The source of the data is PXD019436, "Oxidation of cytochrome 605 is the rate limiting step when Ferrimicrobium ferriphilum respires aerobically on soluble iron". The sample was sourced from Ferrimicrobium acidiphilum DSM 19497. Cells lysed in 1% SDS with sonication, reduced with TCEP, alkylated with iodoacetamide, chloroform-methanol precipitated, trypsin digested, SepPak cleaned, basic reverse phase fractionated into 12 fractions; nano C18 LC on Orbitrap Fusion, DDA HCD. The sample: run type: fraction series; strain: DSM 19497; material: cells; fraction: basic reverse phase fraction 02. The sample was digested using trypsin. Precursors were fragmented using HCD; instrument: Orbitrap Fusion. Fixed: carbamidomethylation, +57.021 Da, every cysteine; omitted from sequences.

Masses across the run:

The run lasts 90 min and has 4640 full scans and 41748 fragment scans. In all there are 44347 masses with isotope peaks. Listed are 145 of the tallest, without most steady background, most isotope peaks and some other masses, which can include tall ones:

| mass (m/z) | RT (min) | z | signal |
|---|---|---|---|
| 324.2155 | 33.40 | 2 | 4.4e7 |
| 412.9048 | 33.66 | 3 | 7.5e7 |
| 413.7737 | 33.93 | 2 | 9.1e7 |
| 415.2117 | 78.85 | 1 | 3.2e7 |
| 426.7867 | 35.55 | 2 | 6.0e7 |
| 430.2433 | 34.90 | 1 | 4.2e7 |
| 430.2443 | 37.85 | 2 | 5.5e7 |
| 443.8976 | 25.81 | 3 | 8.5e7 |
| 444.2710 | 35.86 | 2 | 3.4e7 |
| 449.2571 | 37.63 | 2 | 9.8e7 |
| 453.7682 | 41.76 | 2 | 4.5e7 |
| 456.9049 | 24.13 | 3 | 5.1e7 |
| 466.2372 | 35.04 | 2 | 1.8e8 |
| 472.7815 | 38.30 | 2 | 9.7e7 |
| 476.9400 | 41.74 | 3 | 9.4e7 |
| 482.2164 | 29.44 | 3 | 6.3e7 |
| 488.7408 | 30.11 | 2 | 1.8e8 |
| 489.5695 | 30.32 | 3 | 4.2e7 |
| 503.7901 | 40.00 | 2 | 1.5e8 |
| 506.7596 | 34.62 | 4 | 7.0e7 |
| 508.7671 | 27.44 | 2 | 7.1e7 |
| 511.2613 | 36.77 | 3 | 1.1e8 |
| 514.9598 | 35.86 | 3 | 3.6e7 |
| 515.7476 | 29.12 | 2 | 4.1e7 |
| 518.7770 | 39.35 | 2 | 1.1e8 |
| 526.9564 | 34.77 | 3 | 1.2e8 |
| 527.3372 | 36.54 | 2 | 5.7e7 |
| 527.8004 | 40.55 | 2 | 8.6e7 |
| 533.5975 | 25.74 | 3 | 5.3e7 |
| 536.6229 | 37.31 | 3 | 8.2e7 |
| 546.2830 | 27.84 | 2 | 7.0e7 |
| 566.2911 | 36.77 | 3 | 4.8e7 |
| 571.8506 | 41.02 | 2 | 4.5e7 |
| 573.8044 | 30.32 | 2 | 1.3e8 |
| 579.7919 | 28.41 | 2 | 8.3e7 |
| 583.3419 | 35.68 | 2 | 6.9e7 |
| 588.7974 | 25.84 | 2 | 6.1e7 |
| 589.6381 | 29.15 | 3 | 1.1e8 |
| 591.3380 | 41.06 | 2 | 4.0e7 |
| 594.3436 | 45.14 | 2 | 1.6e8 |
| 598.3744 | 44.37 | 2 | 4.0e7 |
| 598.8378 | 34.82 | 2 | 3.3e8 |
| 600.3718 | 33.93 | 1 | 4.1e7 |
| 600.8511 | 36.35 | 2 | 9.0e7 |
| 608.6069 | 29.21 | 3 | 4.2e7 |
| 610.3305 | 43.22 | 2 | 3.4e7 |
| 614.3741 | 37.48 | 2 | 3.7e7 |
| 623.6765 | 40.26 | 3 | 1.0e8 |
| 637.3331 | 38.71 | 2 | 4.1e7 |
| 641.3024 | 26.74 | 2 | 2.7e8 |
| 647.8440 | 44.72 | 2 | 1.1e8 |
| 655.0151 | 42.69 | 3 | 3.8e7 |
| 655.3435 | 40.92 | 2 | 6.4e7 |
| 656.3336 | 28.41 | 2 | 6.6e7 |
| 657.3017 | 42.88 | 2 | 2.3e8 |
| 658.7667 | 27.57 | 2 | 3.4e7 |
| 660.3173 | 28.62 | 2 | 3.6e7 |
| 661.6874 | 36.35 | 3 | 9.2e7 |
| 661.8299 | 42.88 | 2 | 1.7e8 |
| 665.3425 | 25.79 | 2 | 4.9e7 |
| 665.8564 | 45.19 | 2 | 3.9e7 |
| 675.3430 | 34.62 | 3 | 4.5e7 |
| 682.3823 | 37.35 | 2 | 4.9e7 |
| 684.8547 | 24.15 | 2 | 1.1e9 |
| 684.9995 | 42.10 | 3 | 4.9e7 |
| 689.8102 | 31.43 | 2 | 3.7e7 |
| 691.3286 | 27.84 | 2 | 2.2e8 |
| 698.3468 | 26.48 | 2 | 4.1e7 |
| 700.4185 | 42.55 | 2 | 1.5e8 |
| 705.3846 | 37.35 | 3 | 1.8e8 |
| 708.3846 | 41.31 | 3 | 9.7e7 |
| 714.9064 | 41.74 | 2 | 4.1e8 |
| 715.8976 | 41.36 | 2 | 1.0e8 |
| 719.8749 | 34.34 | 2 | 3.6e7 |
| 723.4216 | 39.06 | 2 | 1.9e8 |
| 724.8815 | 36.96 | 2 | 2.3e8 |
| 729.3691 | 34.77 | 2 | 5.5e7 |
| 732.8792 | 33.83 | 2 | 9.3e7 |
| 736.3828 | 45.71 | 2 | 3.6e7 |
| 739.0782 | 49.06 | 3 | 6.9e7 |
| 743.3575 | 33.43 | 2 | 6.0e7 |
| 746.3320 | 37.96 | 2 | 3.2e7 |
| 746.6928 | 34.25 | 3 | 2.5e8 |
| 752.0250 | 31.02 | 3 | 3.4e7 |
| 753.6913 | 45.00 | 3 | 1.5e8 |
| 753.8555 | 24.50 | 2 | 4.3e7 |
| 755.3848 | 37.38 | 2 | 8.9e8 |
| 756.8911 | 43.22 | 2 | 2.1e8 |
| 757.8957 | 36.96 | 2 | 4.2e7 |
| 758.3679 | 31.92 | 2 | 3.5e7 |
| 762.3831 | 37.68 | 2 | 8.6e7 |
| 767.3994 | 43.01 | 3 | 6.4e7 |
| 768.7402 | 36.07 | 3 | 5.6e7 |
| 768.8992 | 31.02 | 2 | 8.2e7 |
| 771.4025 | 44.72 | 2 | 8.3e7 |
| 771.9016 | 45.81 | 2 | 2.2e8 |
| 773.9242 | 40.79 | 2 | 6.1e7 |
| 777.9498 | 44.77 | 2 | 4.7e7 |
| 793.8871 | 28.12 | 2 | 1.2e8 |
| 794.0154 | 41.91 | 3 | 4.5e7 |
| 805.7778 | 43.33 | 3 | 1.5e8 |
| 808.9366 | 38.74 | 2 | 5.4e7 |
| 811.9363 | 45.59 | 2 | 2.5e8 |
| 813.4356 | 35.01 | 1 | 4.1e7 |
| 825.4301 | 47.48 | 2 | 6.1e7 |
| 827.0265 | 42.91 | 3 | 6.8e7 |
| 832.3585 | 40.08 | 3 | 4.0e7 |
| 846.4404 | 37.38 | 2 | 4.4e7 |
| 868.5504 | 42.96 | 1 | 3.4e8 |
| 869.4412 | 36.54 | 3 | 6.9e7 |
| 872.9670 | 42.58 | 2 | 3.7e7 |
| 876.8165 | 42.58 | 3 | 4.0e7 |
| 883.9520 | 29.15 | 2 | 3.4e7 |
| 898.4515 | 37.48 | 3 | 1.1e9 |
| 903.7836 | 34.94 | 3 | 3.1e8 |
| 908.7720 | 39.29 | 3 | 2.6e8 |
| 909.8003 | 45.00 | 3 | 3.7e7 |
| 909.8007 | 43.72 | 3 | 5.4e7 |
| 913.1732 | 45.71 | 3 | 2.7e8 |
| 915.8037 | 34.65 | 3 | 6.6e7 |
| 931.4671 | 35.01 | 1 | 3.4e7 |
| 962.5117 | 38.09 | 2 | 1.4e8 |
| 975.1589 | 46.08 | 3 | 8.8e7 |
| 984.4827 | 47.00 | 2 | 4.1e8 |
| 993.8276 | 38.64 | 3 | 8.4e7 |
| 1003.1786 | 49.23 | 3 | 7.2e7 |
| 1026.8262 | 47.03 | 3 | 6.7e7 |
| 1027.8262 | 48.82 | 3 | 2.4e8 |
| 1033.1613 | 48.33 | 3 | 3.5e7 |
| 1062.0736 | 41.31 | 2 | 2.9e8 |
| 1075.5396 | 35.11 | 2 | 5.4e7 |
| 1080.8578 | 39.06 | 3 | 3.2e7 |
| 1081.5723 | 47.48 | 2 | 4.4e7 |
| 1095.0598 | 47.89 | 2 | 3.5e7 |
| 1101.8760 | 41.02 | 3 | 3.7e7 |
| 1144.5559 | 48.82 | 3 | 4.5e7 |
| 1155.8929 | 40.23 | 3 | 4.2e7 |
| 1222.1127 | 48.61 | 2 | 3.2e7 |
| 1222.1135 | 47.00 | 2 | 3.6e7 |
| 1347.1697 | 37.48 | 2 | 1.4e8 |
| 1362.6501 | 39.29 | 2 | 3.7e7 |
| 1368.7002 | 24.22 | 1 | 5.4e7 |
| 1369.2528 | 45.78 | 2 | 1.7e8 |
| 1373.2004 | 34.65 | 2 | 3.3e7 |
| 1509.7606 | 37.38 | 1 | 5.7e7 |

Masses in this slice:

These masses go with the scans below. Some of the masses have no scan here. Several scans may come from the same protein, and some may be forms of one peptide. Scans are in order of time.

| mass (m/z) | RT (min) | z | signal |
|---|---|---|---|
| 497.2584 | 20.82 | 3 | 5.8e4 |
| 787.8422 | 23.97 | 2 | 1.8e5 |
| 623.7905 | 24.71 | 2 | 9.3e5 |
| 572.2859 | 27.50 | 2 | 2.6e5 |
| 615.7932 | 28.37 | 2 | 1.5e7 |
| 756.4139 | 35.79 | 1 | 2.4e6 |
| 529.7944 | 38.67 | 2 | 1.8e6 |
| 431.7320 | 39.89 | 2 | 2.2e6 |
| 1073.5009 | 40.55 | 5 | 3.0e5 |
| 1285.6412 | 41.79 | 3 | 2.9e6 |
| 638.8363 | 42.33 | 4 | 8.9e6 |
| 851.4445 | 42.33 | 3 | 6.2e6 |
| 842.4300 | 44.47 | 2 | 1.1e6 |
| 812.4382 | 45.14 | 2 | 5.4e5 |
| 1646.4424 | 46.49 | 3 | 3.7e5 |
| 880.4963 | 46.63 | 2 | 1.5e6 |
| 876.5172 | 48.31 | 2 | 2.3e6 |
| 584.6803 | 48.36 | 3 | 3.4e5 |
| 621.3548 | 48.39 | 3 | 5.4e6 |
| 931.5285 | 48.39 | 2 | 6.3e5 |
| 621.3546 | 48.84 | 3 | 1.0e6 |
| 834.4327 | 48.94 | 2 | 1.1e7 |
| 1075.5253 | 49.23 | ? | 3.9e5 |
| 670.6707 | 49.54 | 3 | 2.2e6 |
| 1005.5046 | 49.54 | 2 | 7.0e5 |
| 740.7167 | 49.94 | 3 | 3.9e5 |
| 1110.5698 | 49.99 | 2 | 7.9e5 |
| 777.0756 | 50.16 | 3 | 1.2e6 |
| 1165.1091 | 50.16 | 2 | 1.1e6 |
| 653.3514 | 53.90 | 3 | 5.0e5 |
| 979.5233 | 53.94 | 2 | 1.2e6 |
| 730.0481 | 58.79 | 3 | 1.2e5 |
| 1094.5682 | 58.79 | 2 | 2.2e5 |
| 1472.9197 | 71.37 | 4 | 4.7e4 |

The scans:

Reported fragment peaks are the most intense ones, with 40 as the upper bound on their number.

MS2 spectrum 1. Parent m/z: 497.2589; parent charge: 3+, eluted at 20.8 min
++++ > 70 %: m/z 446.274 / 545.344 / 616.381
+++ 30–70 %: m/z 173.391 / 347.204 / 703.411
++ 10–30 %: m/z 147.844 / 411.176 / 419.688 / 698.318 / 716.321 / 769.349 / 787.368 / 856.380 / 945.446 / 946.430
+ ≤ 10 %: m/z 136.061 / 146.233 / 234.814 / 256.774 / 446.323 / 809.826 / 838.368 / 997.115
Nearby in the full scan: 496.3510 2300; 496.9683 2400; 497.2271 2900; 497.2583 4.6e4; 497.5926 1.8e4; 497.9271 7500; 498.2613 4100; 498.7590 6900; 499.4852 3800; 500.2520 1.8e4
Best candidate: ETKGQGN(+0.98)ASAVVTAR
Assignment confidence: about even
Runners-up: ETKGQ(+0.98)GNASAVVTAR [less likely]
Same sequence; the site is what is uncertain.
Source protein: Carbon monoxide dehydrogenase subunit G (CoxG) (FEAC_06330, A0A0D8FX17)
Peak annotations, assuming the first: 347.204 -> y(3); 446.274 -> y(4); 545.344 -> y(5); 616.381 -> y(6); 703.411 -> y(7); 716.321 -> b(7); 787.368 -> b(8); 945.446 -> b(10); 698.318 -> b(7)-H2O; 769.349 -> b(8)-H2O; 856.380 -> b(9)-H2O

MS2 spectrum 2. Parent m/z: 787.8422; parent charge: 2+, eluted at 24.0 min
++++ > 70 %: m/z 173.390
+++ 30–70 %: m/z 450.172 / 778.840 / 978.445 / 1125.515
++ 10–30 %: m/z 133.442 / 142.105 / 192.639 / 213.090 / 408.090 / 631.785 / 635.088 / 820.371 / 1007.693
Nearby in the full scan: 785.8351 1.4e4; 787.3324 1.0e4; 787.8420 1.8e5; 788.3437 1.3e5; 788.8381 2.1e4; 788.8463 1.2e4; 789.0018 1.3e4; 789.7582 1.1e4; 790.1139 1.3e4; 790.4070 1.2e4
Best candidate: (-17.03)-QNSHFGTCSQVGGGR
Assignment confidence: highly likely
Source protein: Putative transcriptional regulator YvhJ (yvhJ, A0A0D8FXJ1)
Peak annotations: 820.371 -> y(8); 978.445 -> y(10); 1125.515 -> y(11); 631.785 -> y(12)++; 450.172 -> b(4); 778.840 -> prec-H2O++

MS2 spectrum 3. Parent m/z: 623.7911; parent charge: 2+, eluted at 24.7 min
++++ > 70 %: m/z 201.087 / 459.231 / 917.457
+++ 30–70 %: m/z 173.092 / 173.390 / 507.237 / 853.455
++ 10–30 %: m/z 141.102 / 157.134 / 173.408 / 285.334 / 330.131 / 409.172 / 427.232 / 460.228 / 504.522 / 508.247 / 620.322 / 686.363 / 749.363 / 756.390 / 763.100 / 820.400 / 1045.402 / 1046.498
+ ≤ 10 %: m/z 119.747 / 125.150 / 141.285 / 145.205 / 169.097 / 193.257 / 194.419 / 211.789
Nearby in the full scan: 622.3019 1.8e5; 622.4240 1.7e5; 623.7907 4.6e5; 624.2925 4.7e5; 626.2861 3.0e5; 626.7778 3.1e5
Best candidate: AEEPAELNAM(+15.99)R
Assignment confidence: almost certain
Source protein: Carbon monoxide dehydrogenase subunit G (CoxG) (FEAC_06330, A0A0D8FX17)
Peak annotations: 507.237 -> y(4); 620.322 -> y(5); 749.363 -> y(6); 820.400 -> y(7); 917.457 -> y(8); 459.231 -> y(8)++; 1046.498 -> y(9); 201.087 -> b(2); 330.131 -> b(3); 853.455 -> y(8)-CH4SO; 427.232 -> y(8)-CH4SO++; 409.172 -> b(4)-H2O; 173.092 -> a(2); 141.102 -> int PA-CO; 169.097 -> int PA

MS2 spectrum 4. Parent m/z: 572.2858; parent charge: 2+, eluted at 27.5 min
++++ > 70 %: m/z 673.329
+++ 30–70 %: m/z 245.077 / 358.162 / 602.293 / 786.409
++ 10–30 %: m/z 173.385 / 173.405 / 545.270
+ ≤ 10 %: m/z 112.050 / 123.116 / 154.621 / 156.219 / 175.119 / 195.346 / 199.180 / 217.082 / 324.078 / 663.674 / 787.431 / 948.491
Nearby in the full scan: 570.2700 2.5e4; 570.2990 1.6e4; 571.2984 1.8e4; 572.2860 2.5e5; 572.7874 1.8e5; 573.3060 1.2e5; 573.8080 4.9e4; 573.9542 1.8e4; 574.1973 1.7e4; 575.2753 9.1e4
Best candidate: DELIAGPSADR
Assignment confidence: almost certain
Source protein: Putative cytochrome P450 124 (FEAC_27970, A0A0D8FT83)
Peak annotations: 175.119 -> y(1); 545.270 -> y(5); 602.293 -> y(6); 673.329 -> y(7); 786.409 -> y(8); 245.077 -> b(2); 358.162 -> b(3); 217.082 -> a(2)

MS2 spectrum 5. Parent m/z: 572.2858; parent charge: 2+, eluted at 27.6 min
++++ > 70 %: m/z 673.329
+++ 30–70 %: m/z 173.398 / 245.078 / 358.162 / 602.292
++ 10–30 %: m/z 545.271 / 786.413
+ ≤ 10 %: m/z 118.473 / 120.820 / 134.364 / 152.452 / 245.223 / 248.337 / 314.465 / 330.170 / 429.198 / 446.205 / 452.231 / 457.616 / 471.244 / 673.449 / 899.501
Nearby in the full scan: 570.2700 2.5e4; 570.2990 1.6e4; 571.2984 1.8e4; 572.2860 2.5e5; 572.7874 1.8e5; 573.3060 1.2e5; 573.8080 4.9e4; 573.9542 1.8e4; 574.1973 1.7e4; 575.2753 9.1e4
The same precursor as scan 4 and at about the same time. The peaks in common include that scan's b(2), b(3), y(5), y(6), y(7) and y(8).
Best candidate: DELIAGPSADR
Assignment confidence: almost certain
Source protein: Putative cytochrome P450 124 (FEAC_27970, A0A0D8FT83)
Peak annotations: 545.271 -> y(5); 602.292 -> y(6); 673.329 -> y(7); 786.413 -> y(8); 899.501 -> y(9); 245.078 -> b(2); 358.162 -> b(3); 471.244 -> b(4); 330.170 -> a(3)

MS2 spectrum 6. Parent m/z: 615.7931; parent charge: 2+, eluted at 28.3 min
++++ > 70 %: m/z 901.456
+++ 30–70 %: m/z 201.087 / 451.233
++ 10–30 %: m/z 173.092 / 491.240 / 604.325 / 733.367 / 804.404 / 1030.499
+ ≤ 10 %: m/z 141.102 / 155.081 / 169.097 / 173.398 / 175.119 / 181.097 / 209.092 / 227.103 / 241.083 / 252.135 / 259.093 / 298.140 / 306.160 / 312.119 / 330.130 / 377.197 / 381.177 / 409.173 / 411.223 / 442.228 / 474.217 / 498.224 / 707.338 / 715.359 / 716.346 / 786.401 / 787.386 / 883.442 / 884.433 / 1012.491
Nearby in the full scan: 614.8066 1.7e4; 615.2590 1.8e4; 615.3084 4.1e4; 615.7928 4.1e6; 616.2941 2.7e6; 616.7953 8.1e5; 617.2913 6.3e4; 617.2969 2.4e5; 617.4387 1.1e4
Compared with scan 3, this peptide measures about 16.00 Da lighter. Recurring here: that scan's b(2) and b(3). Moved by the same mass: scan 3's y(4) to 491.240, y(5) to 604.325, y(6) to 733.367, y(7) to 804.404, y(8) to 901.456.
Best candidate: AEEPAELNAMR
Assignment confidence: almost certain
Source protein: Carbon monoxide dehydrogenase subunit G (CoxG) (FEAC_06330, A0A0D8FX17)
Peak annotations: 175.119 -> y(1); 306.160 -> y(2); 377.197 -> y(3); 491.240 -> y(4); 604.325 -> y(5); 733.367 -> y(6); 804.404 -> y(7); 901.456 -> y(8); 451.233 -> y(8)++; 1030.499 -> y(9); 201.087 -> b(2); 330.130 -> b(3); 498.224 -> b(5); 474.217 -> y(4)-NH3; 715.359 -> y(6)-H2O; 716.346 -> y(6)-NH3; 786.401 -> y(7)-H2O; 883.442 -> y(8)-H2O; 884.433 -> y(8)-NH3; 442.228 -> y(8)-H2O++; 1012.491 -> y(9)-H2O; 312.119 -> b(3)-H2O; 409.173 -> b(4)-H2O; 173.092 -> a(2); 141.102 -> int PA-CO; 169.097 -> int PA; 209.092 -> int EP-H2O; 227.103 -> int EP; 241.083 -> int EE-H2O; 259.093 -> int EE; 298.140 -> int EPA; 411.223 -> int PAEL

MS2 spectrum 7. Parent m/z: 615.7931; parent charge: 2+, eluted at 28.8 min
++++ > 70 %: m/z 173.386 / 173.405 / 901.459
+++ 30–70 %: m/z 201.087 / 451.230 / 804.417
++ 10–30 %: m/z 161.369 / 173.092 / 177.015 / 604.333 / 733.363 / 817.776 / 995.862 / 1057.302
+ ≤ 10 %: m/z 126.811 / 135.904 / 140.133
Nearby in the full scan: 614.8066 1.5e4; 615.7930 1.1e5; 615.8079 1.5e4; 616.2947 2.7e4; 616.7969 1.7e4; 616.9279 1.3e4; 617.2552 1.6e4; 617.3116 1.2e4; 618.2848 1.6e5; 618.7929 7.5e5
Same precursor as scan 6 and at about the same time. Shared peaks include scan 6's b(2), y(5), y(6), y(7), y(8) and y(8)++.
Best candidate: AEEPAELNAMR
Assignment confidence: almost certain
Source protein: Carbon monoxide dehydrogenase subunit G (CoxG) (FEAC_06330, A0A0D8FX17)
Peak annotations: 604.333 -> y(5); 733.363 -> y(6); 804.417 -> y(7); 901.459 -> y(8); 451.230 -> y(8)++; 201.087 -> b(2); 173.092 -> a(2)

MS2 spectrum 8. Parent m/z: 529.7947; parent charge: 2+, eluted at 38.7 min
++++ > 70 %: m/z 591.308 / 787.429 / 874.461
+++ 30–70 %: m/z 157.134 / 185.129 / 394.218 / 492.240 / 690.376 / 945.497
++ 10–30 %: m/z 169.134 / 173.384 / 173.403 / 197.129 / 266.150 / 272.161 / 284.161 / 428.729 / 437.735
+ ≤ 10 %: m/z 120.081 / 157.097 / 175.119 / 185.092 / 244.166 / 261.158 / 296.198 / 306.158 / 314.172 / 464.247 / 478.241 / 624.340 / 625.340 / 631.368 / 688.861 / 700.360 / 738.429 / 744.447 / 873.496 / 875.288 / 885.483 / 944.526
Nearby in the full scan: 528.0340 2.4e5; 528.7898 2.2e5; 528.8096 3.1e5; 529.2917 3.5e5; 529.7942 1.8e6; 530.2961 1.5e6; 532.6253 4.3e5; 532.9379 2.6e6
Best candidate: LASPVVWMR
Assignment confidence: almost certain
Source protein: Putative cytochrome P450 124 (FEAC_27970, A0A0D8FT83)
Peak annotations: 175.119 -> y(1); 306.158 -> y(2); 492.240 -> y(3); 591.308 -> y(4); 690.376 -> y(5); 787.429 -> y(6); 394.218 -> y(6)++; 874.461 -> y(7); 437.735 -> y(7)++; 945.497 -> y(8); 185.129 -> b(2); 272.161 -> b(3); 428.729 -> y(7)-H2O++; 464.247 -> y(8)-H2O++; 157.134 -> a(2); 244.166 -> a(3); 157.097 -> int SP-CO; 169.134 -> int PV-CO; 185.092 -> int SP; 197.129 -> int PV; 266.150 -> int SPV-H2O; 284.161 -> int SPV; 296.198 -> int PVV

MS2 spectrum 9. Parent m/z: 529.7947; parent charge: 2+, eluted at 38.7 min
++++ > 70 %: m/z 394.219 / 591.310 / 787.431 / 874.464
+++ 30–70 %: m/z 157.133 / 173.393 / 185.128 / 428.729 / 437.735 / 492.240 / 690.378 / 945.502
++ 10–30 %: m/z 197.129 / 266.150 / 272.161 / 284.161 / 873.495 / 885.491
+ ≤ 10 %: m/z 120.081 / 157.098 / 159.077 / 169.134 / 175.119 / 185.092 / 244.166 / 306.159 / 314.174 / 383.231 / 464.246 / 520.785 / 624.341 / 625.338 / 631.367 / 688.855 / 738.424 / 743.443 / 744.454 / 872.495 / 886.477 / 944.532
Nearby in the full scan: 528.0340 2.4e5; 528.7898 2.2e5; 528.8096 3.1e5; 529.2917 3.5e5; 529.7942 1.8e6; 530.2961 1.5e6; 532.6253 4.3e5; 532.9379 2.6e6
The same precursor as scan 8 and at about the same time. The peaks in common include that scan's y(3), y(4), y(5), y(6), y(6)++, y(7), y(7)++ and y(8).
Best candidate: LASPVVWMR
Assignment confidence: almost certain
Source protein: Putative cytochrome P450 124 (FEAC_27970, A0A0D8FT83)
Peak annotations: 175.119 -> y(1); 306.159 -> y(2); 492.240 -> y(3); 591.310 -> y(4); 690.378 -> y(5); 787.431 -> y(6); 394.219 -> y(6)++; 874.464 -> y(7); 437.735 -> y(7)++; 945.502 -> y(8); 185.128 -> b(2); 272.161 -> b(3); 428.729 -> y(7)-H2O++; 464.246 -> y(8)-H2O++; 157.133 -> a(2); 244.166 -> a(3); 157.098 -> int SP-CO; 159.077 -> int AS; 169.134 -> int PV-CO; 185.092 -> int SP; 197.129 -> int PV; 266.150 -> int SPV-H2O; 284.161 -> int SPV; 383.231 -> int SPVV

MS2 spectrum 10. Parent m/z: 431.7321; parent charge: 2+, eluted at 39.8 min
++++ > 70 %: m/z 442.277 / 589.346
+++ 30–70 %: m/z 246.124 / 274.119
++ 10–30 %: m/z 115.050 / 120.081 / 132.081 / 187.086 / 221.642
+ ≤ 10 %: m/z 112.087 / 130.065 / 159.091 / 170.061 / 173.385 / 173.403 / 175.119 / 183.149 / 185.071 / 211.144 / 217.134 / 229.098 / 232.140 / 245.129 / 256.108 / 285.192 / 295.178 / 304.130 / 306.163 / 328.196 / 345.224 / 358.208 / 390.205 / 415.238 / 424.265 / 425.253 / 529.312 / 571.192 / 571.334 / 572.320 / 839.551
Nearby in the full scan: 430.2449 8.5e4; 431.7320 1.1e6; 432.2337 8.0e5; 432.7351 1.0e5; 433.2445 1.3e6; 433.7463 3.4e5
Best candidate: SWFPLGR
Assignment confidence: almost certain
Source protein: dTDP-4-dehydrorhamnose 3,5-epimerase (rmlC, A0A0D8FYZ9)
Peak annotations: 175.119 -> y(1); 232.140 -> y(2); 345.224 -> y(3); 442.277 -> y(4); 221.642 -> y(4)++; 589.346 -> y(5); 295.178 -> y(5)++; 274.119 -> b(2); 328.196 -> y(3)-NH3; 424.265 -> y(4)-H2O; 425.253 -> y(4)-NH3; 572.320 -> y(5)-NH3; 256.108 -> b(2)-H2O; 246.124 -> a(2); 183.149 -> int PL-CO; 211.144 -> int PL; 217.134 -> int FP-CO; 245.129 -> int FP; 112.087 -> immonium R-NH3; 120.081 -> immonium F; 159.091 -> immonium W

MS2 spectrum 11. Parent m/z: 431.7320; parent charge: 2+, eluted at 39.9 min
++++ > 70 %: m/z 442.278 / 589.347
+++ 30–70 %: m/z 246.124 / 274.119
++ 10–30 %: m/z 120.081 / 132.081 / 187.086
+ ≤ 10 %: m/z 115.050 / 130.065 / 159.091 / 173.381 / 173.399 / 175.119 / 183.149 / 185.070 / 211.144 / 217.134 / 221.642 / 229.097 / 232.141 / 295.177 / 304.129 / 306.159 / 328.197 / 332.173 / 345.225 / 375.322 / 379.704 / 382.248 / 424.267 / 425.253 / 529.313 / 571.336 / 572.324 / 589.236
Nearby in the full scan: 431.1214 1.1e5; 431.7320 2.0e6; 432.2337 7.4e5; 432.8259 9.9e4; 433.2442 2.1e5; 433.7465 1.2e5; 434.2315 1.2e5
Same precursor as scan 10 and at about the same time. Recurring here: scan 10's b(2), y(1), y(2), y(3), y(4), y(4)++, y(5) and y(5)++.
Best candidate: SWFPLGR
Assignment confidence: almost certain
Source protein: dTDP-4-dehydrorhamnose 3,5-epimerase (rmlC, A0A0D8FYZ9)
Peak annotations: 175.119 -> y(1); 232.141 -> y(2); 345.225 -> y(3); 442.278 -> y(4); 221.642 -> y(4)++; 589.347 -> y(5); 295.177 -> y(5)++; 274.119 -> b(2); 328.197 -> y(3)-NH3; 424.267 -> y(4)-H2O; 425.253 -> y(4)-NH3; 572.324 -> y(5)-NH3; 379.704 -> y(6)-NH3++; 246.124 -> a(2); 183.149 -> int PL-CO; 211.144 -> int PL; 120.081 -> immonium F; 159.091 -> immonium W

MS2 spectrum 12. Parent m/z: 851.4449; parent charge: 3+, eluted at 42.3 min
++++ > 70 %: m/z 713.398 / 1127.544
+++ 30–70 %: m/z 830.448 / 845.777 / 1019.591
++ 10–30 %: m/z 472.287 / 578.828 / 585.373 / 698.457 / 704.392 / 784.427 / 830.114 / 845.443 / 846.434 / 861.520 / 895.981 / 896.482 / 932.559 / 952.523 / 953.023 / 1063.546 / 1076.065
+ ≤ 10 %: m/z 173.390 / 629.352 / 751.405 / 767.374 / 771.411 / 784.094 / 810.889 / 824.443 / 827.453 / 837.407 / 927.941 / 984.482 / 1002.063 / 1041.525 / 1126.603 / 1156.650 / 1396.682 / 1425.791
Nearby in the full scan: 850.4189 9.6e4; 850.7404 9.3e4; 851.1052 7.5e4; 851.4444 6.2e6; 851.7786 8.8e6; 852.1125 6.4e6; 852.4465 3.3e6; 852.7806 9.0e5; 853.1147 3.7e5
Best candidate: SDVTM(+15.99)VLHLDPATHSAYLLSLPR
Assignment confidence: almost certain
Source protein: Putative transcriptional regulator YvhJ (yvhJ, A0A0D8FXJ1)
Peak annotations: 472.287 -> y(4); 585.373 -> y(5); 698.457 -> y(6); 861.520 -> y(7); 932.559 -> y(8); 1019.591 -> y(9); 1156.650 -> y(10); 578.828 -> y(10)++; 629.352 -> y(11)++; 1425.791 -> y(13); 713.398 -> y(13)++; 827.453 -> y(15)++; 895.981 -> y(16)++; 952.523 -> y(17)++; 1002.063 -> y(18)++; 784.094 -> y(21)+++; 1127.544 -> b(10); 1396.682 -> b(13); 767.374 -> b(14)++; 810.889 -> b(15)++; 927.941 -> b(17)++; 984.482 -> b(18)++; 704.392 -> y(13)-H2O++; 1063.546 -> b(10)-CH4SO; 837.407 -> b(16)-H2O++; 830.114 -> prec-CH4SO+++; 845.443 -> prec-H2O+++; 845.777 -> prec-NH3+++; 784.427 -> y(21)+++ iso1; 830.448 -> prec-CH4SO+++ iso1; 896.482 -> y(16)++ iso1; 953.023 -> y(17)++ iso1

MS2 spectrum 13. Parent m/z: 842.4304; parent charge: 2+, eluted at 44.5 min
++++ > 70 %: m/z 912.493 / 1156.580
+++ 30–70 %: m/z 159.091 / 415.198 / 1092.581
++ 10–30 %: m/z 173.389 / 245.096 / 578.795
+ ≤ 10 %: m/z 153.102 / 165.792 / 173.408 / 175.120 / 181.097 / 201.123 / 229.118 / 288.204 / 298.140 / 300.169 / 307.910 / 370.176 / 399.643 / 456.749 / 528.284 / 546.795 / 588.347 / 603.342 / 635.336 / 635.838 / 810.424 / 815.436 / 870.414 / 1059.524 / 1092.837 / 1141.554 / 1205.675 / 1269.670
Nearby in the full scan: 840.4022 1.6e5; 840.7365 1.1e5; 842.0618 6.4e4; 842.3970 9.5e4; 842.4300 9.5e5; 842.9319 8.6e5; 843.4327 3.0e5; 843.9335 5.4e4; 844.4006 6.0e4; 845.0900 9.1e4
Best candidate: DLWLPM(+15.99)PGGNGLELR
Assignment confidence: almost certain
Source protein: Putative transcriptional regulator YvhJ (yvhJ, A0A0D8FXJ1)
Peak annotations: 175.120 -> y(1); 288.204 -> y(2); 815.436 -> y(8); 912.493 -> y(9); 456.749 -> y(9)++; 1059.524 -> y(10); 1156.580 -> y(11); 578.795 -> y(11)++; 1269.670 -> y(12); 635.336 -> y(12)++; 229.118 -> b(2); 415.198 -> b(3); 528.284 -> b(4); 1092.581 -> y(11)-CH4SO; 546.795 -> y(11)-CH4SO++; 201.123 -> a(2); 245.096 -> int PM(+15.99); 300.169 -> int LW; 159.091 -> immonium W; 635.838 -> y(12)++ iso1

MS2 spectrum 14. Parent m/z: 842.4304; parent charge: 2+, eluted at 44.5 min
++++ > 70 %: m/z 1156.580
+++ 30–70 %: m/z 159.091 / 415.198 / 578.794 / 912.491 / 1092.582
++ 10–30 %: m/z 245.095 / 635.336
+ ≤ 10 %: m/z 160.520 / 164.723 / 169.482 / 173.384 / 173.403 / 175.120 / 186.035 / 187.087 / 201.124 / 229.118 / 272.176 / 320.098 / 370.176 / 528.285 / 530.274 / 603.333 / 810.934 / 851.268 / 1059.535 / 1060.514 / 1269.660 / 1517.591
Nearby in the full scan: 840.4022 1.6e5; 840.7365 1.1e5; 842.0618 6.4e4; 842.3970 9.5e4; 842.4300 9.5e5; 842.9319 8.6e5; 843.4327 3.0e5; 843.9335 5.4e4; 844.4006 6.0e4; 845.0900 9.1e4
Same precursor as scan 13 and at about the same time. The peaks in common include that scan's b(4), y(1), y(9), y(10), y(11), y(11)++, y(12) and y(12)++.
Best candidate: DLWLPM(+15.99)PGGNGLELR
Assignment confidence: highly likely
Source protein: Putative transcriptional regulator YvhJ (yvhJ, A0A0D8FXJ1)
Peak annotations: 175.120 -> y(1); 912.491 -> y(9); 1059.535 -> y(10); 530.274 -> y(10)++; 1156.580 -> y(11); 578.794 -> y(11)++; 1269.660 -> y(12); 635.336 -> y(12)++; 229.118 -> b(2); 415.198 -> b(3); 528.285 -> b(4); 1092.582 -> y(11)-CH4SO; 603.333 -> y(12)-CH4SO++; 201.124 -> a(2); 245.095 -> int PM(+15.99); 159.091 -> immonium W

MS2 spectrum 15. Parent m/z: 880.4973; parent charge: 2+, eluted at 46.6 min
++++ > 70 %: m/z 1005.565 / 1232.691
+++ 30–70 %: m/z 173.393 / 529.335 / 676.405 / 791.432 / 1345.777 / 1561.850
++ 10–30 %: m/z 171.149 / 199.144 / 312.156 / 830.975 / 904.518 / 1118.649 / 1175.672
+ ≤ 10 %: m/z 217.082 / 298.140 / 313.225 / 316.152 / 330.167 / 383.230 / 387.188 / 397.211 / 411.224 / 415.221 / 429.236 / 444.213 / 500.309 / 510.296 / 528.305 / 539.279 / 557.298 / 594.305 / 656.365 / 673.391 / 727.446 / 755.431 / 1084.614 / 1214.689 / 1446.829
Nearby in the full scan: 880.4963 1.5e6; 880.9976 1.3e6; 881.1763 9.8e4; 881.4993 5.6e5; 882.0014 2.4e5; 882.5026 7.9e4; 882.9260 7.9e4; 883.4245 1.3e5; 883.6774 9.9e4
Best candidate: VVN(+0.98)TLGGITIDFPTALK
Assignment confidence: almost certain
Source protein: Putative transcriptional regulator YvhJ (yvhJ, A0A0D8FXJ1)
Peak annotations: 529.335 -> y(5); 676.405 -> y(6); 791.432 -> y(7); 904.518 -> y(8); 1005.565 -> y(9); 1118.649 -> y(10); 1175.672 -> y(11); 1232.691 -> y(12); 1345.777 -> y(13); 673.391 -> y(13)++; 1446.829 -> y(14); 1561.850 -> y(15); 199.144 -> b(2); 415.221 -> b(4); 528.305 -> b(5); 755.431 -> b(8); 313.225 -> y(3)-H2O; 1214.689 -> y(12)-H2O; 397.211 -> b(4)-H2O; 510.296 -> b(5)-H2O; 171.149 -> a(2); 500.309 -> a(5); 217.082 -> int N(+0.98)T; 298.140 -> int VN(+0.98)T-H2O; 312.156 -> int N(+0.98)TL-H2O; 316.152 -> int VN(+0.98)T; 330.167 -> int N(+0.98)TL; 383.230 -> int PTAL; 387.188 -> int N(+0.98)TLG; 429.236 -> int VN(+0.98)TL

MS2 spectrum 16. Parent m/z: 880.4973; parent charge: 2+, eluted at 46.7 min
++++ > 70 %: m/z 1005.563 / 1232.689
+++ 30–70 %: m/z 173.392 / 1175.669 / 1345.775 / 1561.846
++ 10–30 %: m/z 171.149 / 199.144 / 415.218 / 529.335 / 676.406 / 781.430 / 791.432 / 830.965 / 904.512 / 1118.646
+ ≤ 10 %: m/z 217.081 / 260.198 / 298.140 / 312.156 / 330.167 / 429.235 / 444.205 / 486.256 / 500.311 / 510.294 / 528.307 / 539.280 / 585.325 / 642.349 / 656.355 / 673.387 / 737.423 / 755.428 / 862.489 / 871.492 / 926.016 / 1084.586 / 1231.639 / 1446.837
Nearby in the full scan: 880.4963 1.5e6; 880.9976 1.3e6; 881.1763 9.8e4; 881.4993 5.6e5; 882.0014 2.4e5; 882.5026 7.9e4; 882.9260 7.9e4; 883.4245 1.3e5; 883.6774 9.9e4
Same precursor as scan 15 and at about the same time. The peaks in common include scan 15's y(9), y(10), y(11), y(12), y(13), y(13)++, y(14) and y(15).
Best candidate: VVN(+0.98)TLGGITIDFPTALK
Assignment confidence: almost certain
Source protein: Putative transcriptional regulator YvhJ (yvhJ, A0A0D8FXJ1)
Peak annotations: 260.198 -> y(2); 529.335 -> y(5); 676.406 -> y(6); 791.432 -> y(7); 904.512 -> y(8); 1005.563 -> y(9); 1118.646 -> y(10); 1175.669 -> y(11); 1232.689 -> y(12); 1345.775 -> y(13); 673.387 -> y(13)++; 1446.837 -> y(14); 1561.846 -> y(15); 781.430 -> y(15)++; 830.965 -> y(16)++; 199.144 -> b(2); 415.218 -> b(4); 528.307 -> b(5); 585.325 -> b(6); 642.349 -> b(7); 755.428 -> b(8); 1084.586 -> b(11); 1231.639 -> b(12); 510.294 -> b(5)-H2O; 737.423 -> b(8)-H2O; 171.149 -> a(2); 500.311 -> a(5); 871.492 -> prec-H2O++; 217.081 -> int N(+0.98)T; 312.156 -> int N(+0.98)TL-H2O; 330.167 -> int N(+0.98)TL; 429.235 -> int VN(+0.98)TL

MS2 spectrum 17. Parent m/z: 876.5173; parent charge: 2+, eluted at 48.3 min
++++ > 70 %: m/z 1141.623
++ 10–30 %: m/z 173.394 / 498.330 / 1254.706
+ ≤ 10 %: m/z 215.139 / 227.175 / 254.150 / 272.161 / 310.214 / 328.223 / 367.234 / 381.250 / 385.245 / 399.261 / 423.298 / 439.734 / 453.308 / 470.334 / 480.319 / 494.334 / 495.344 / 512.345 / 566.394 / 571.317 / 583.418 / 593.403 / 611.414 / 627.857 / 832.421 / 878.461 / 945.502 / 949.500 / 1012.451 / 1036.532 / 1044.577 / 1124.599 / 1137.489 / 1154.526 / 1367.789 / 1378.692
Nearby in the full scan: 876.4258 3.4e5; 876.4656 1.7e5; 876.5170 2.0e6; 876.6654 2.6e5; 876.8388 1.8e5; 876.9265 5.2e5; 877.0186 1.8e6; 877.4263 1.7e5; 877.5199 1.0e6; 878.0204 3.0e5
Best candidate: AVTILLPVINETEALR
Assignment confidence: highly likely
Source protein: Glycosyl transferase family 2 (FEAC_13890, A0A0D8FX89)
Peak annotations: 832.421 -> y(7); 945.502 -> y(8); 1044.577 -> y(9); 1141.623 -> y(10); 571.317 -> y(10)++; 1254.706 -> y(11); 627.857 -> y(11)++; 1367.789 -> y(12); 272.161 -> b(3); 385.245 -> b(4); 498.330 -> b(5); 611.414 -> b(6); 1124.599 -> y(10)-NH3; 254.150 -> b(3)-H2O; 367.234 -> b(4)-H2O; 480.319 -> b(5)-H2O; 593.403 -> b(6)-H2O; 470.334 -> a(5); 583.418 -> a(6); 215.139 -> int TI; 227.175 -> int IL; 310.214 -> int LPV; 328.223 -> int TIL; 423.298 -> int LLPV

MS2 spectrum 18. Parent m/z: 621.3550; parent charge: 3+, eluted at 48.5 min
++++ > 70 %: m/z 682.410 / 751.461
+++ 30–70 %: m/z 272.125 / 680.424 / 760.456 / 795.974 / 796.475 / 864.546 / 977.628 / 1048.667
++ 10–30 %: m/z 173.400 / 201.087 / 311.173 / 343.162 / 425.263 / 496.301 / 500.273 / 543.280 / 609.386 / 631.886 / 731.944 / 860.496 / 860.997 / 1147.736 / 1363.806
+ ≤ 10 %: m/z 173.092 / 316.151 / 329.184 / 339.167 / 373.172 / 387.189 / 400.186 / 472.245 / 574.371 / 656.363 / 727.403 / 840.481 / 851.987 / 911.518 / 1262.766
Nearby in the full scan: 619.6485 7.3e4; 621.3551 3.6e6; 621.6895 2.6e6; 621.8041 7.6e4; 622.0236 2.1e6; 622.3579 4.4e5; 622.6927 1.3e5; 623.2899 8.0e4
Best candidate: AAEAGVTDVALIAALALHR
Assignment confidence: almost certain
Source protein: LarA-like N-terminal domain-containing protein (FEAC_14380, A0A0D8FUL5)
Peak annotations: 425.263 -> y(3); 496.301 -> y(4); 609.386 -> y(5); 680.424 -> y(6); 751.461 -> y(7); 864.546 -> y(8); 977.628 -> y(9); 1048.667 -> y(10); 1147.736 -> y(11); 574.371 -> y(11)++; 1262.766 -> y(12); 631.886 -> y(12)++; 1363.806 -> y(13); 682.410 -> y(13)++; 731.944 -> y(14)++; 760.456 -> y(15)++; 795.974 -> y(16)++; 860.496 -> y(17)++; 272.125 -> b(3); 343.162 -> b(4); 400.186 -> b(5); 851.987 -> y(17)-NH3++; 173.092 -> int AE-CO; 201.087 -> int AE; 316.151 -> int VTD; 329.184 -> int AGVT; 373.172 -> int GVTD; 387.189 -> int TDVA; 796.475 -> y(16)++ iso1; 860.997 -> y(17)++ iso1

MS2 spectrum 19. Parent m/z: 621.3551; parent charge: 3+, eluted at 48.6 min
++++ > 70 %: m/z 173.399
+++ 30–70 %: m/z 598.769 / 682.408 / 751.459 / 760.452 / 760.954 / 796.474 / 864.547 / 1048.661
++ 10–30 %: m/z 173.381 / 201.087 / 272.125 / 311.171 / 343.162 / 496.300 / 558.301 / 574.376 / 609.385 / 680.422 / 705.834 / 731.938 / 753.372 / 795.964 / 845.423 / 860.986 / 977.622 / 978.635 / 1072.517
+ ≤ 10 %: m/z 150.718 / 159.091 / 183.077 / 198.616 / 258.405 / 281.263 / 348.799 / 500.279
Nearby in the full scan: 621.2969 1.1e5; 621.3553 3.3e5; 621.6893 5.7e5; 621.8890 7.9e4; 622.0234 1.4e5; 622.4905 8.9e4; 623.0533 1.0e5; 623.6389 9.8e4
Same precursor as scan 18 and at about the same time. The peaks in common include that scan's y(8), y(9), y(10), y(11)++, y(13)++, y(14)++, y(15)++ and y(16)++.
Best candidate: AAEAGVTDVALIAALALHR
Assignment confidence: almost certain
Source protein: LarA-like N-terminal domain-containing protein (FEAC_14380, A0A0D8FUL5)
Peak annotations: 496.300 -> y(4); 609.385 -> y(5); 680.422 -> y(6); 751.459 -> y(7); 864.547 -> y(8); 977.622 -> y(9); 1048.661 -> y(10); 574.376 -> y(11)++; 682.408 -> y(13)++; 731.938 -> y(14)++; 760.452 -> y(15)++; 795.964 -> y(16)++; 272.125 -> b(3); 343.162 -> b(4); 183.077 -> int AE-H2O; 201.087 -> int AE; 760.954 -> y(15)++ iso1

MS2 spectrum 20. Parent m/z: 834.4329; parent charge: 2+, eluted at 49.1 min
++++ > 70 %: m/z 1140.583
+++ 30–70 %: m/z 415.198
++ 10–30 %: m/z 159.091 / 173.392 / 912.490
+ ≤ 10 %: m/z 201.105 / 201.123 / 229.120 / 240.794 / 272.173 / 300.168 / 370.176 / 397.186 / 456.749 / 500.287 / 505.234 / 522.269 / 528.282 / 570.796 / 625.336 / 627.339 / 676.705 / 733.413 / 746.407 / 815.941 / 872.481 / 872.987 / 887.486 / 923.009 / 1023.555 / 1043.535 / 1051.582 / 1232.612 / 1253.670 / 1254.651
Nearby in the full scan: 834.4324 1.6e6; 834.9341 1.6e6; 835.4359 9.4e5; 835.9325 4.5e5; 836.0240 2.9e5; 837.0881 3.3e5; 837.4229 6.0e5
Against scan 13, the neutral mass is about 15.99 Da lighter. The peaks in common include scan 13's b(2), b(3), b(4), y(9) and y(9)++. Shifted by that mass, divided by the ion's charge: that scan's y(10) to 1043.535, y(11) to 1140.583, y(11)++ to 570.796, y(12) to 1253.670, y(12)++ to 627.339.
Best candidate: DLWLPMPGGNGLELR
Assignment confidence: highly likely
Source protein: Putative transcriptional regulator YvhJ (yvhJ, A0A0D8FXJ1)
Peak annotations: 912.490 -> y(9); 456.749 -> y(9)++; 1043.535 -> y(10); 522.269 -> y(10)++; 1140.583 -> y(11); 570.796 -> y(11)++; 1253.670 -> y(12); 627.339 -> y(12)++; 229.120 -> b(2); 415.198 -> b(3); 528.282 -> b(4); 625.336 -> b(5); 397.186 -> b(3)-H2O; 201.123 -> a(2); 500.287 -> a(4); 159.091 -> immonium W

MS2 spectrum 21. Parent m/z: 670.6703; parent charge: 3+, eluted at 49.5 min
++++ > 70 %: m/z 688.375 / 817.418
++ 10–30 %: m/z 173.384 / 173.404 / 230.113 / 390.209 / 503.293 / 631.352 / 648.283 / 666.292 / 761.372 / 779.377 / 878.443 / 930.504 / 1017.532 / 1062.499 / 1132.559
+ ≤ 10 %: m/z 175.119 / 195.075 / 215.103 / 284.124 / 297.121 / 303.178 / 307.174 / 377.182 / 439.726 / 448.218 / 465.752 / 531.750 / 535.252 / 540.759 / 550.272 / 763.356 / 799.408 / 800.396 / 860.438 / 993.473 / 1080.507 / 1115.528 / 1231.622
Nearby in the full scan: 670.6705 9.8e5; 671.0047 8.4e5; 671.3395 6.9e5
Best candidate: TQFASMLVDSLEGQLSQR
Assignment confidence: almost certain
Source protein: Diacetyl reductase [(S)-acetoin forming] (budC, A0A0D8FRR9)
Peak annotations: 175.119 -> y(1); 303.178 -> y(2); 390.209 -> y(3); 503.293 -> y(4); 631.352 -> y(5); 688.375 -> y(6); 817.418 -> y(7); 930.504 -> y(8); 465.752 -> y(8)++; 1017.532 -> y(9); 1132.559 -> y(10); 1231.622 -> y(11); 230.113 -> b(2); 377.182 -> b(3); 448.218 -> b(4); 535.252 -> b(5); 666.292 -> b(6); 779.377 -> b(7); 878.443 -> b(8); 993.473 -> b(9); 1080.507 -> b(10); 307.174 -> y(5)-H2O++; 799.408 -> y(7)-H2O; 800.396 -> y(7)-NH3; 1115.528 -> y(10)-NH3; 648.283 -> b(6)-H2O; 761.372 -> b(7)-H2O; 860.438 -> b(8)-H2O; 1062.499 -> b(10)-H2O; 215.103 -> int VD

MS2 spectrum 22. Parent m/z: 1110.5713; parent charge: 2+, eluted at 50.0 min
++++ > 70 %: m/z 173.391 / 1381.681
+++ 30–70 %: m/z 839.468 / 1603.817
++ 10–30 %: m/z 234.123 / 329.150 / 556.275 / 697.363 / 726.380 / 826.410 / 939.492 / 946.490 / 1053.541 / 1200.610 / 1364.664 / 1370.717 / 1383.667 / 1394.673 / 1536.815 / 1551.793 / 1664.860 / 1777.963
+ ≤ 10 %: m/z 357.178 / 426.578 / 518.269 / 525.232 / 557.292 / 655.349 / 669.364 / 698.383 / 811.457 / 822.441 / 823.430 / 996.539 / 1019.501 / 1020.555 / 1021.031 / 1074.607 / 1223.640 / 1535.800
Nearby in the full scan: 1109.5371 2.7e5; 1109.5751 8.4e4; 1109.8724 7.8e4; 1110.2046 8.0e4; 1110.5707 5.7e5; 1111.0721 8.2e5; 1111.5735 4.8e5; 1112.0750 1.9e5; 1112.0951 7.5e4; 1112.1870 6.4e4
Best candidate: AIQQDLGIPISHYVELNFY
Assignment confidence: highly likely
Source protein: Putative transcriptional regulator YvhJ (yvhJ, A0A0D8FXJ1)
Peak annotations: 329.150 -> y(2); 1381.681 -> y(11); 1551.793 -> y(13); 556.275 -> b(5); 669.364 -> b(6); 726.380 -> b(7); 839.468 -> b(8); 1535.800 -> b(14); 1664.860 -> b(15); 1777.963 -> b(16); 946.490 -> b(17)++; 1364.664 -> y(11)-NH3; 822.441 -> b(8)-NH3; 698.383 -> a(7); 357.178 -> int QDL; 1536.815 -> b(14) iso1

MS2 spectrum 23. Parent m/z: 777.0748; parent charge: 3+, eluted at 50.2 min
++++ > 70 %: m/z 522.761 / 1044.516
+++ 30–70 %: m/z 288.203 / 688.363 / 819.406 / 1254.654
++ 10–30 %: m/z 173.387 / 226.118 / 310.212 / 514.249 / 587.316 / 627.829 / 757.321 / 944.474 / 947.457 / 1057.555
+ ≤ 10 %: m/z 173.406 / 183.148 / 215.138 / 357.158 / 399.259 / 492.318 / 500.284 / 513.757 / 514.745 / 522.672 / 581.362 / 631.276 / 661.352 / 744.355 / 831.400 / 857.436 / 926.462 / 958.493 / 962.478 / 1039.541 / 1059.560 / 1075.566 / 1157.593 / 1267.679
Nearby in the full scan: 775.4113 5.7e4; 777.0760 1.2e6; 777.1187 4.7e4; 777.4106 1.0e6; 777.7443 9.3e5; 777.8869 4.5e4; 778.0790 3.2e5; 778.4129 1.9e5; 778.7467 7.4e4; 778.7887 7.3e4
Best candidate: LTIAFDDVSLPLPQMTSPDIR
Assignment confidence: almost certain
Source protein: LarA-like N-terminal domain-containing protein (FEAC_14380, A0A0D8FUL5)
Peak annotations: 288.203 -> y(2); 500.284 -> y(4); 587.316 -> y(5); 688.363 -> y(6); 819.406 -> y(7); 947.457 -> y(8); 1044.516 -> y(9); 522.761 -> y(9)++; 1157.593 -> y(10); 1254.654 -> y(11); 627.829 -> y(11)++; 215.138 -> b(2); 399.259 -> b(4); 661.352 -> b(6); 962.478 -> b(9); 1075.566 -> b(10); 513.757 -> y(9)-H2O++; 514.249 -> y(9)-NH3++; 310.212 -> b(3)-H2O; 857.436 -> b(8)-H2O; 944.474 -> b(9)-H2O; 1057.555 -> b(10)-H2O; 1267.679 -> b(12)-H2O; 226.118 -> int PQ; 357.158 -> int PQM

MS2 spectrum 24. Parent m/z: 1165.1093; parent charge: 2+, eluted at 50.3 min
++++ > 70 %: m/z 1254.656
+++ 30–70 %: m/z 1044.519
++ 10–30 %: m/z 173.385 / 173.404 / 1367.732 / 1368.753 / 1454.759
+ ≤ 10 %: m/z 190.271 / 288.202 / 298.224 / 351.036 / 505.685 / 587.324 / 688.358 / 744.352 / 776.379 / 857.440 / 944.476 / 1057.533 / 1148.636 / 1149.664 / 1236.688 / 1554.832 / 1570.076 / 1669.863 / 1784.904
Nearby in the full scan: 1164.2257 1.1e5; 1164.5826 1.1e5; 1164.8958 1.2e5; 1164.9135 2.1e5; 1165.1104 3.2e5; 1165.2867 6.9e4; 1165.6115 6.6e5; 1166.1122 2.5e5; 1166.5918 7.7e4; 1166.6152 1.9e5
The same neutral mass as scan 23, at another charge and at about the same time. Shared peaks include scan 23's y(2), y(5), y(6), y(9) and y(11).
Best candidate: LTIAFDDVSLPLPQMTSPDIR
Assignment confidence: highly likely
Source protein: LarA-like N-terminal domain-containing protein (FEAC_14380, A0A0D8FUL5)
Peak annotations: 288.202 -> y(2); 587.324 -> y(5); 688.358 -> y(6); 1044.519 -> y(9); 1254.656 -> y(11); 1367.732 -> y(12); 1454.759 -> y(13); 776.379 -> b(7); 857.440 -> b(8)-H2O; 944.476 -> b(9)-H2O

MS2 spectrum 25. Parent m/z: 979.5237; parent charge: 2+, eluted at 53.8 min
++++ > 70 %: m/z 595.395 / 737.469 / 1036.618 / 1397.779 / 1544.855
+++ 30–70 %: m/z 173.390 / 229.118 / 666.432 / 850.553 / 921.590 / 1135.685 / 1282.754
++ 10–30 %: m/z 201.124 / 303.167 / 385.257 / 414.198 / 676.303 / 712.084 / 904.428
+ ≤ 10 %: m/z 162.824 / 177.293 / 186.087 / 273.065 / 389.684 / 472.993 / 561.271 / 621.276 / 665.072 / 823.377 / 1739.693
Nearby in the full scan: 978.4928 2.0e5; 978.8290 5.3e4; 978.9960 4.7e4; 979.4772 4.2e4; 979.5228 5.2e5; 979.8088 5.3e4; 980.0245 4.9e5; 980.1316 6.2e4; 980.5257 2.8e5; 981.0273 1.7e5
Best candidate: DLGQFDFVDAIAAPLPLR
Assignment confidence: almost certain
Source protein: Putative cytochrome P450 124 (FEAC_27970, A0A0D8FT83)
Peak annotations: 385.257 -> y(3); 595.395 -> y(5); 666.432 -> y(6); 737.469 -> y(7); 850.553 -> y(8); 921.590 -> y(9); 1036.618 -> y(10); 1135.685 -> y(11); 1282.754 -> y(12); 1397.779 -> y(13); 1544.855 -> y(14); 229.118 -> b(2); 414.198 -> b(4); 561.271 -> b(5); 676.303 -> b(6); 904.428 -> b(8)-H2O; 201.124 -> a(2); 186.087 -> int GQ

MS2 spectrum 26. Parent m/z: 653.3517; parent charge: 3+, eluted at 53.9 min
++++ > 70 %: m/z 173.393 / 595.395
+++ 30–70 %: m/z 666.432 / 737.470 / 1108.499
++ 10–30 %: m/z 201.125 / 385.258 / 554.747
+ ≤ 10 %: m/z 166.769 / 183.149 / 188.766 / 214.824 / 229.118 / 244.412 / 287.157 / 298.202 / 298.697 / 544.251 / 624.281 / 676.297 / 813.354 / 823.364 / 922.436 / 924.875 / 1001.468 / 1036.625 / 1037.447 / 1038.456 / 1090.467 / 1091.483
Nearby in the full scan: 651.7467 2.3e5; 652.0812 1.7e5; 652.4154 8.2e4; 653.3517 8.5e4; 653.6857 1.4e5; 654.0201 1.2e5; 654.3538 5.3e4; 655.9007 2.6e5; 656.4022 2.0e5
Same neutral mass as scan 25, at another charge and at about the same time. The peaks in common include that scan's b(2), b(6), y(3), y(5), y(6), y(7) and y(10).
Best candidate: DLGQFDFVDAIAAPLPLR
Assignment confidence: almost certain
Source protein: Putative cytochrome P450 124 (FEAC_27970, A0A0D8FT83)
Peak annotations: 385.258 -> y(3); 595.395 -> y(5); 298.202 -> y(5)++; 666.432 -> y(6); 737.470 -> y(7); 1036.625 -> y(10); 229.118 -> b(2); 676.297 -> b(6); 823.364 -> b(7); 922.436 -> b(8); 1108.499 -> b(10); 1091.483 -> b(10)-NH3; 201.125 -> a(2)

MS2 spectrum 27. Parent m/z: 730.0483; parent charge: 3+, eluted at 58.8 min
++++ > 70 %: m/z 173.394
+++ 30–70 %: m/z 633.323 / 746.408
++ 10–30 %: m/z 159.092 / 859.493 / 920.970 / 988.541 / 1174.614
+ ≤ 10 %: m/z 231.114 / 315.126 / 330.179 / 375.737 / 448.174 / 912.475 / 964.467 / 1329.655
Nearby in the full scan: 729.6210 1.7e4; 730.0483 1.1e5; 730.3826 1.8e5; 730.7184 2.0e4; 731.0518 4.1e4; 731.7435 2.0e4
Best candidate: FTVPVGVDQAWEILTDLER
Assignment confidence: highly likely
Source protein: Carbon monoxide dehydrogenase subunit G (CoxG) (FEAC_06330, A0A0D8FX17)
Peak annotations: 633.323 -> y(5); 746.408 -> y(6); 859.493 -> y(7); 988.541 -> y(8); 1174.614 -> y(9); 1329.655 -> b(12); 912.475 -> y(16)-NH3++; 231.114 -> b(2)-H2O; 330.179 -> b(3)-H2O; 159.092 -> immonium W

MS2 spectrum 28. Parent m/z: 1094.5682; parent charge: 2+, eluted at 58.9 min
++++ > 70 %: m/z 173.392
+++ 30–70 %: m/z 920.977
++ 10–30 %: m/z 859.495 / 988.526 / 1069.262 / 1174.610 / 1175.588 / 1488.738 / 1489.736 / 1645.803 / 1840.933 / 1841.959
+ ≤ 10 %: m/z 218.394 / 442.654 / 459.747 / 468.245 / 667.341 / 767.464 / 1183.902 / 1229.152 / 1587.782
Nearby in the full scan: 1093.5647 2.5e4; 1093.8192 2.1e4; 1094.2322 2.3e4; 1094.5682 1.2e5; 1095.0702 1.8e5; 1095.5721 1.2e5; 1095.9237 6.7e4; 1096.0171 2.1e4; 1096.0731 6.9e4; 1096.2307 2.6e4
The same neutral mass as scan 27, in a different charge state and at about the same time. Shared peaks include scan 27's y(7), y(8) and y(9).
Best candidate: FTVPVGVDQAWEILTDLER
Assignment confidence: highly likely
Source protein: Carbon monoxide dehydrogenase subunit G (CoxG) (FEAC_06330, A0A0D8FX17)
Peak annotations: 859.495 -> y(7); 988.526 -> y(8); 1174.610 -> y(9); 1488.738 -> y(12); 1587.782 -> y(13); 1840.933 -> y(16); 920.977 -> y(16)++; 468.245 -> int PVGVD; 1489.736 -> y(12) iso1

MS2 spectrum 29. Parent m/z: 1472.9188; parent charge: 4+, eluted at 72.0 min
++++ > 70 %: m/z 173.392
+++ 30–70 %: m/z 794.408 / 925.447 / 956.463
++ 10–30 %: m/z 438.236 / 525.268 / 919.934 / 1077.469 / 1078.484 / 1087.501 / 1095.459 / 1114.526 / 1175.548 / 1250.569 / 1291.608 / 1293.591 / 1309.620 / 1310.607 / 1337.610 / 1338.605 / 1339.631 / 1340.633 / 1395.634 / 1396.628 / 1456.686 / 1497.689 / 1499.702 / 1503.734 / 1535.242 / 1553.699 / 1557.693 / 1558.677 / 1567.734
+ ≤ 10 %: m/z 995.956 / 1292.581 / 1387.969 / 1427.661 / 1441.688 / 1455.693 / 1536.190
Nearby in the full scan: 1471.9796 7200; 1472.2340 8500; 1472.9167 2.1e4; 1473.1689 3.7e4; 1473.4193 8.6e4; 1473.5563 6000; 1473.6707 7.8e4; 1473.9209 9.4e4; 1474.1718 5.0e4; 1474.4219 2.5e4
Best candidate: no confident match

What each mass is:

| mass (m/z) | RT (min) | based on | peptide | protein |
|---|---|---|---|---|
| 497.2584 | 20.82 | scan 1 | ETKGQGN(+0.98)ASAVVTAR (site uncertain) | Carbon monoxide dehydrogenase subunit G (CoxG) (A0A0D8FX17) |
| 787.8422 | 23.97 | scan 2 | (-17.03)-QNSHFGTCSQVGGGR | yvhJ |
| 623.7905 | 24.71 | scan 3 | AEEPAELNAM(+15.99)R | Carbon monoxide dehydrogenase subunit G (CoxG) (A0A0D8FX17) |
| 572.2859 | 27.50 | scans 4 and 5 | DELIAGPSADR | Putative cytochrome P450 124 (A0A0D8FT83) |
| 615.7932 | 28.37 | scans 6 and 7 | AEEPAELNAMR | Carbon monoxide dehydrogenase subunit G (CoxG) (A0A0D8FX17) |
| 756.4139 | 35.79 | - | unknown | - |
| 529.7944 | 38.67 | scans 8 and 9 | LASPVVWMR | Putative cytochrome P450 124 (A0A0D8FT83) |
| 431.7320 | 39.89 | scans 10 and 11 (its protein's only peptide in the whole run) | SWFPLGR | rmlC (rests on one peptide) |
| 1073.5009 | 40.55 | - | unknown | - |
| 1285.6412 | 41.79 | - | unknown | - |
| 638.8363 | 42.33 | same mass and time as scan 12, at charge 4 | SDVTM(+15.99)VLHLDPATHSAYLLSLPR | yvhJ |
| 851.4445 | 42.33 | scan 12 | SDVTM(+15.99)VLHLDPATHSAYLLSLPR | yvhJ |
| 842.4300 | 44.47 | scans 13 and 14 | DLWLPM(+15.99)PGGNGLELR | yvhJ |
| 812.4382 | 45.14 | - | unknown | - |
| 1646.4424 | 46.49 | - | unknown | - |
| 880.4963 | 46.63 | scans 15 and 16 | VVN(+0.98)TLGGITIDFPTALK | yvhJ |
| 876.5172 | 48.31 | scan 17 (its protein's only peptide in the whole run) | AVTILLPVINETEALR | Glycosyl transferase family 2 (A0A0D8FX89) (rests on one peptide) |
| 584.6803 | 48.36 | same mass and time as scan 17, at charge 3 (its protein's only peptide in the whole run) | AVTILLPVINETEALR | Glycosyl transferase family 2 (A0A0D8FX89) (rests on one peptide) |
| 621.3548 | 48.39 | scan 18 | AAEAGVTDVALIAALALHR | LarA-like N-terminal domain-containing protein (A0A0D8FUL5) |
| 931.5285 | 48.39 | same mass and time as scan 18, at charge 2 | AAEAGVTDVALIAALALHR | LarA-like N-terminal domain-containing protein (A0A0D8FUL5) |
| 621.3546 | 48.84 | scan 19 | AAEAGVTDVALIAALALHR | LarA-like N-terminal domain-containing protein (A0A0D8FUL5) |
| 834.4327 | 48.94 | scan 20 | DLWLPMPGGNGLELR | yvhJ |
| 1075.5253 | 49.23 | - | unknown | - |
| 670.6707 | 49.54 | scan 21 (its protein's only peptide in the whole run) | TQFASMLVDSLEGQLSQR | budC (rests on one peptide) |
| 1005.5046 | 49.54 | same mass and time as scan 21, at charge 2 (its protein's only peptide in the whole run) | TQFASMLVDSLEGQLSQR | budC (rests on one peptide) |
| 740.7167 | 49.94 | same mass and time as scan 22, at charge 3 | AIQQDLGIPISHYVELNFY | yvhJ |
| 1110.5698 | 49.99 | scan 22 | AIQQDLGIPISHYVELNFY | yvhJ |
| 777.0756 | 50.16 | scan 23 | LTIAFDDVSLPLPQMTSPDIR | LarA-like N-terminal domain-containing protein (A0A0D8FUL5) |
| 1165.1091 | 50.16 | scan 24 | LTIAFDDVSLPLPQMTSPDIR | LarA-like N-terminal domain-containing protein (A0A0D8FUL5) |
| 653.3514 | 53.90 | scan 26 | DLGQFDFVDAIAAPLPLR | Putative cytochrome P450 124 (A0A0D8FT83) |
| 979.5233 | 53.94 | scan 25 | DLGQFDFVDAIAAPLPLR | Putative cytochrome P450 124 (A0A0D8FT83) |
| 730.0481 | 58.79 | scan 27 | FTVPVGVDQAWEILTDLER | Carbon monoxide dehydrogenase subunit G (CoxG) (A0A0D8FX17) |
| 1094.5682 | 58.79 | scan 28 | FTVPVGVDQAWEILTDLER | Carbon monoxide dehydrogenase subunit G (CoxG) (A0A0D8FX17) |
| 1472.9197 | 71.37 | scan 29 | unknown | - |

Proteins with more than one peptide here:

- Scans 1, 3, 6, 7, 27 and 28: 3 peptides of Carbon monoxide dehydrogenase subunit G (CoxG) (FEAC_06330, A0A0D8FX17). These scans cover residues 7-25, 82-96 and 172-182 of its 214 residues.
- Scans 2, 12, 13, 14, 15, 16, 20 and 22: 5 peptides of Putative transcriptional regulator YvhJ (yvhJ, A0A0D8FXJ1). These scans cover residues 91-143, 168-186 and 191-207 of its 530 residues.
- Scans 4, 5, 8, 9, 25 and 26: 3 peptides of Putative cytochrome P450 124 (FEAC_27970, A0A0D8FT83). These scans cover residues 151-168, 287-297 and 308-316 of its 425 residues.
- Scans 18, 19, 23 and 24: 2 peptides of LarA-like N-terminal domain-containing protein (FEAC_14380, A0A0D8FUL5). These scans cover residues 77-97 and 108-126 of its 528 residues.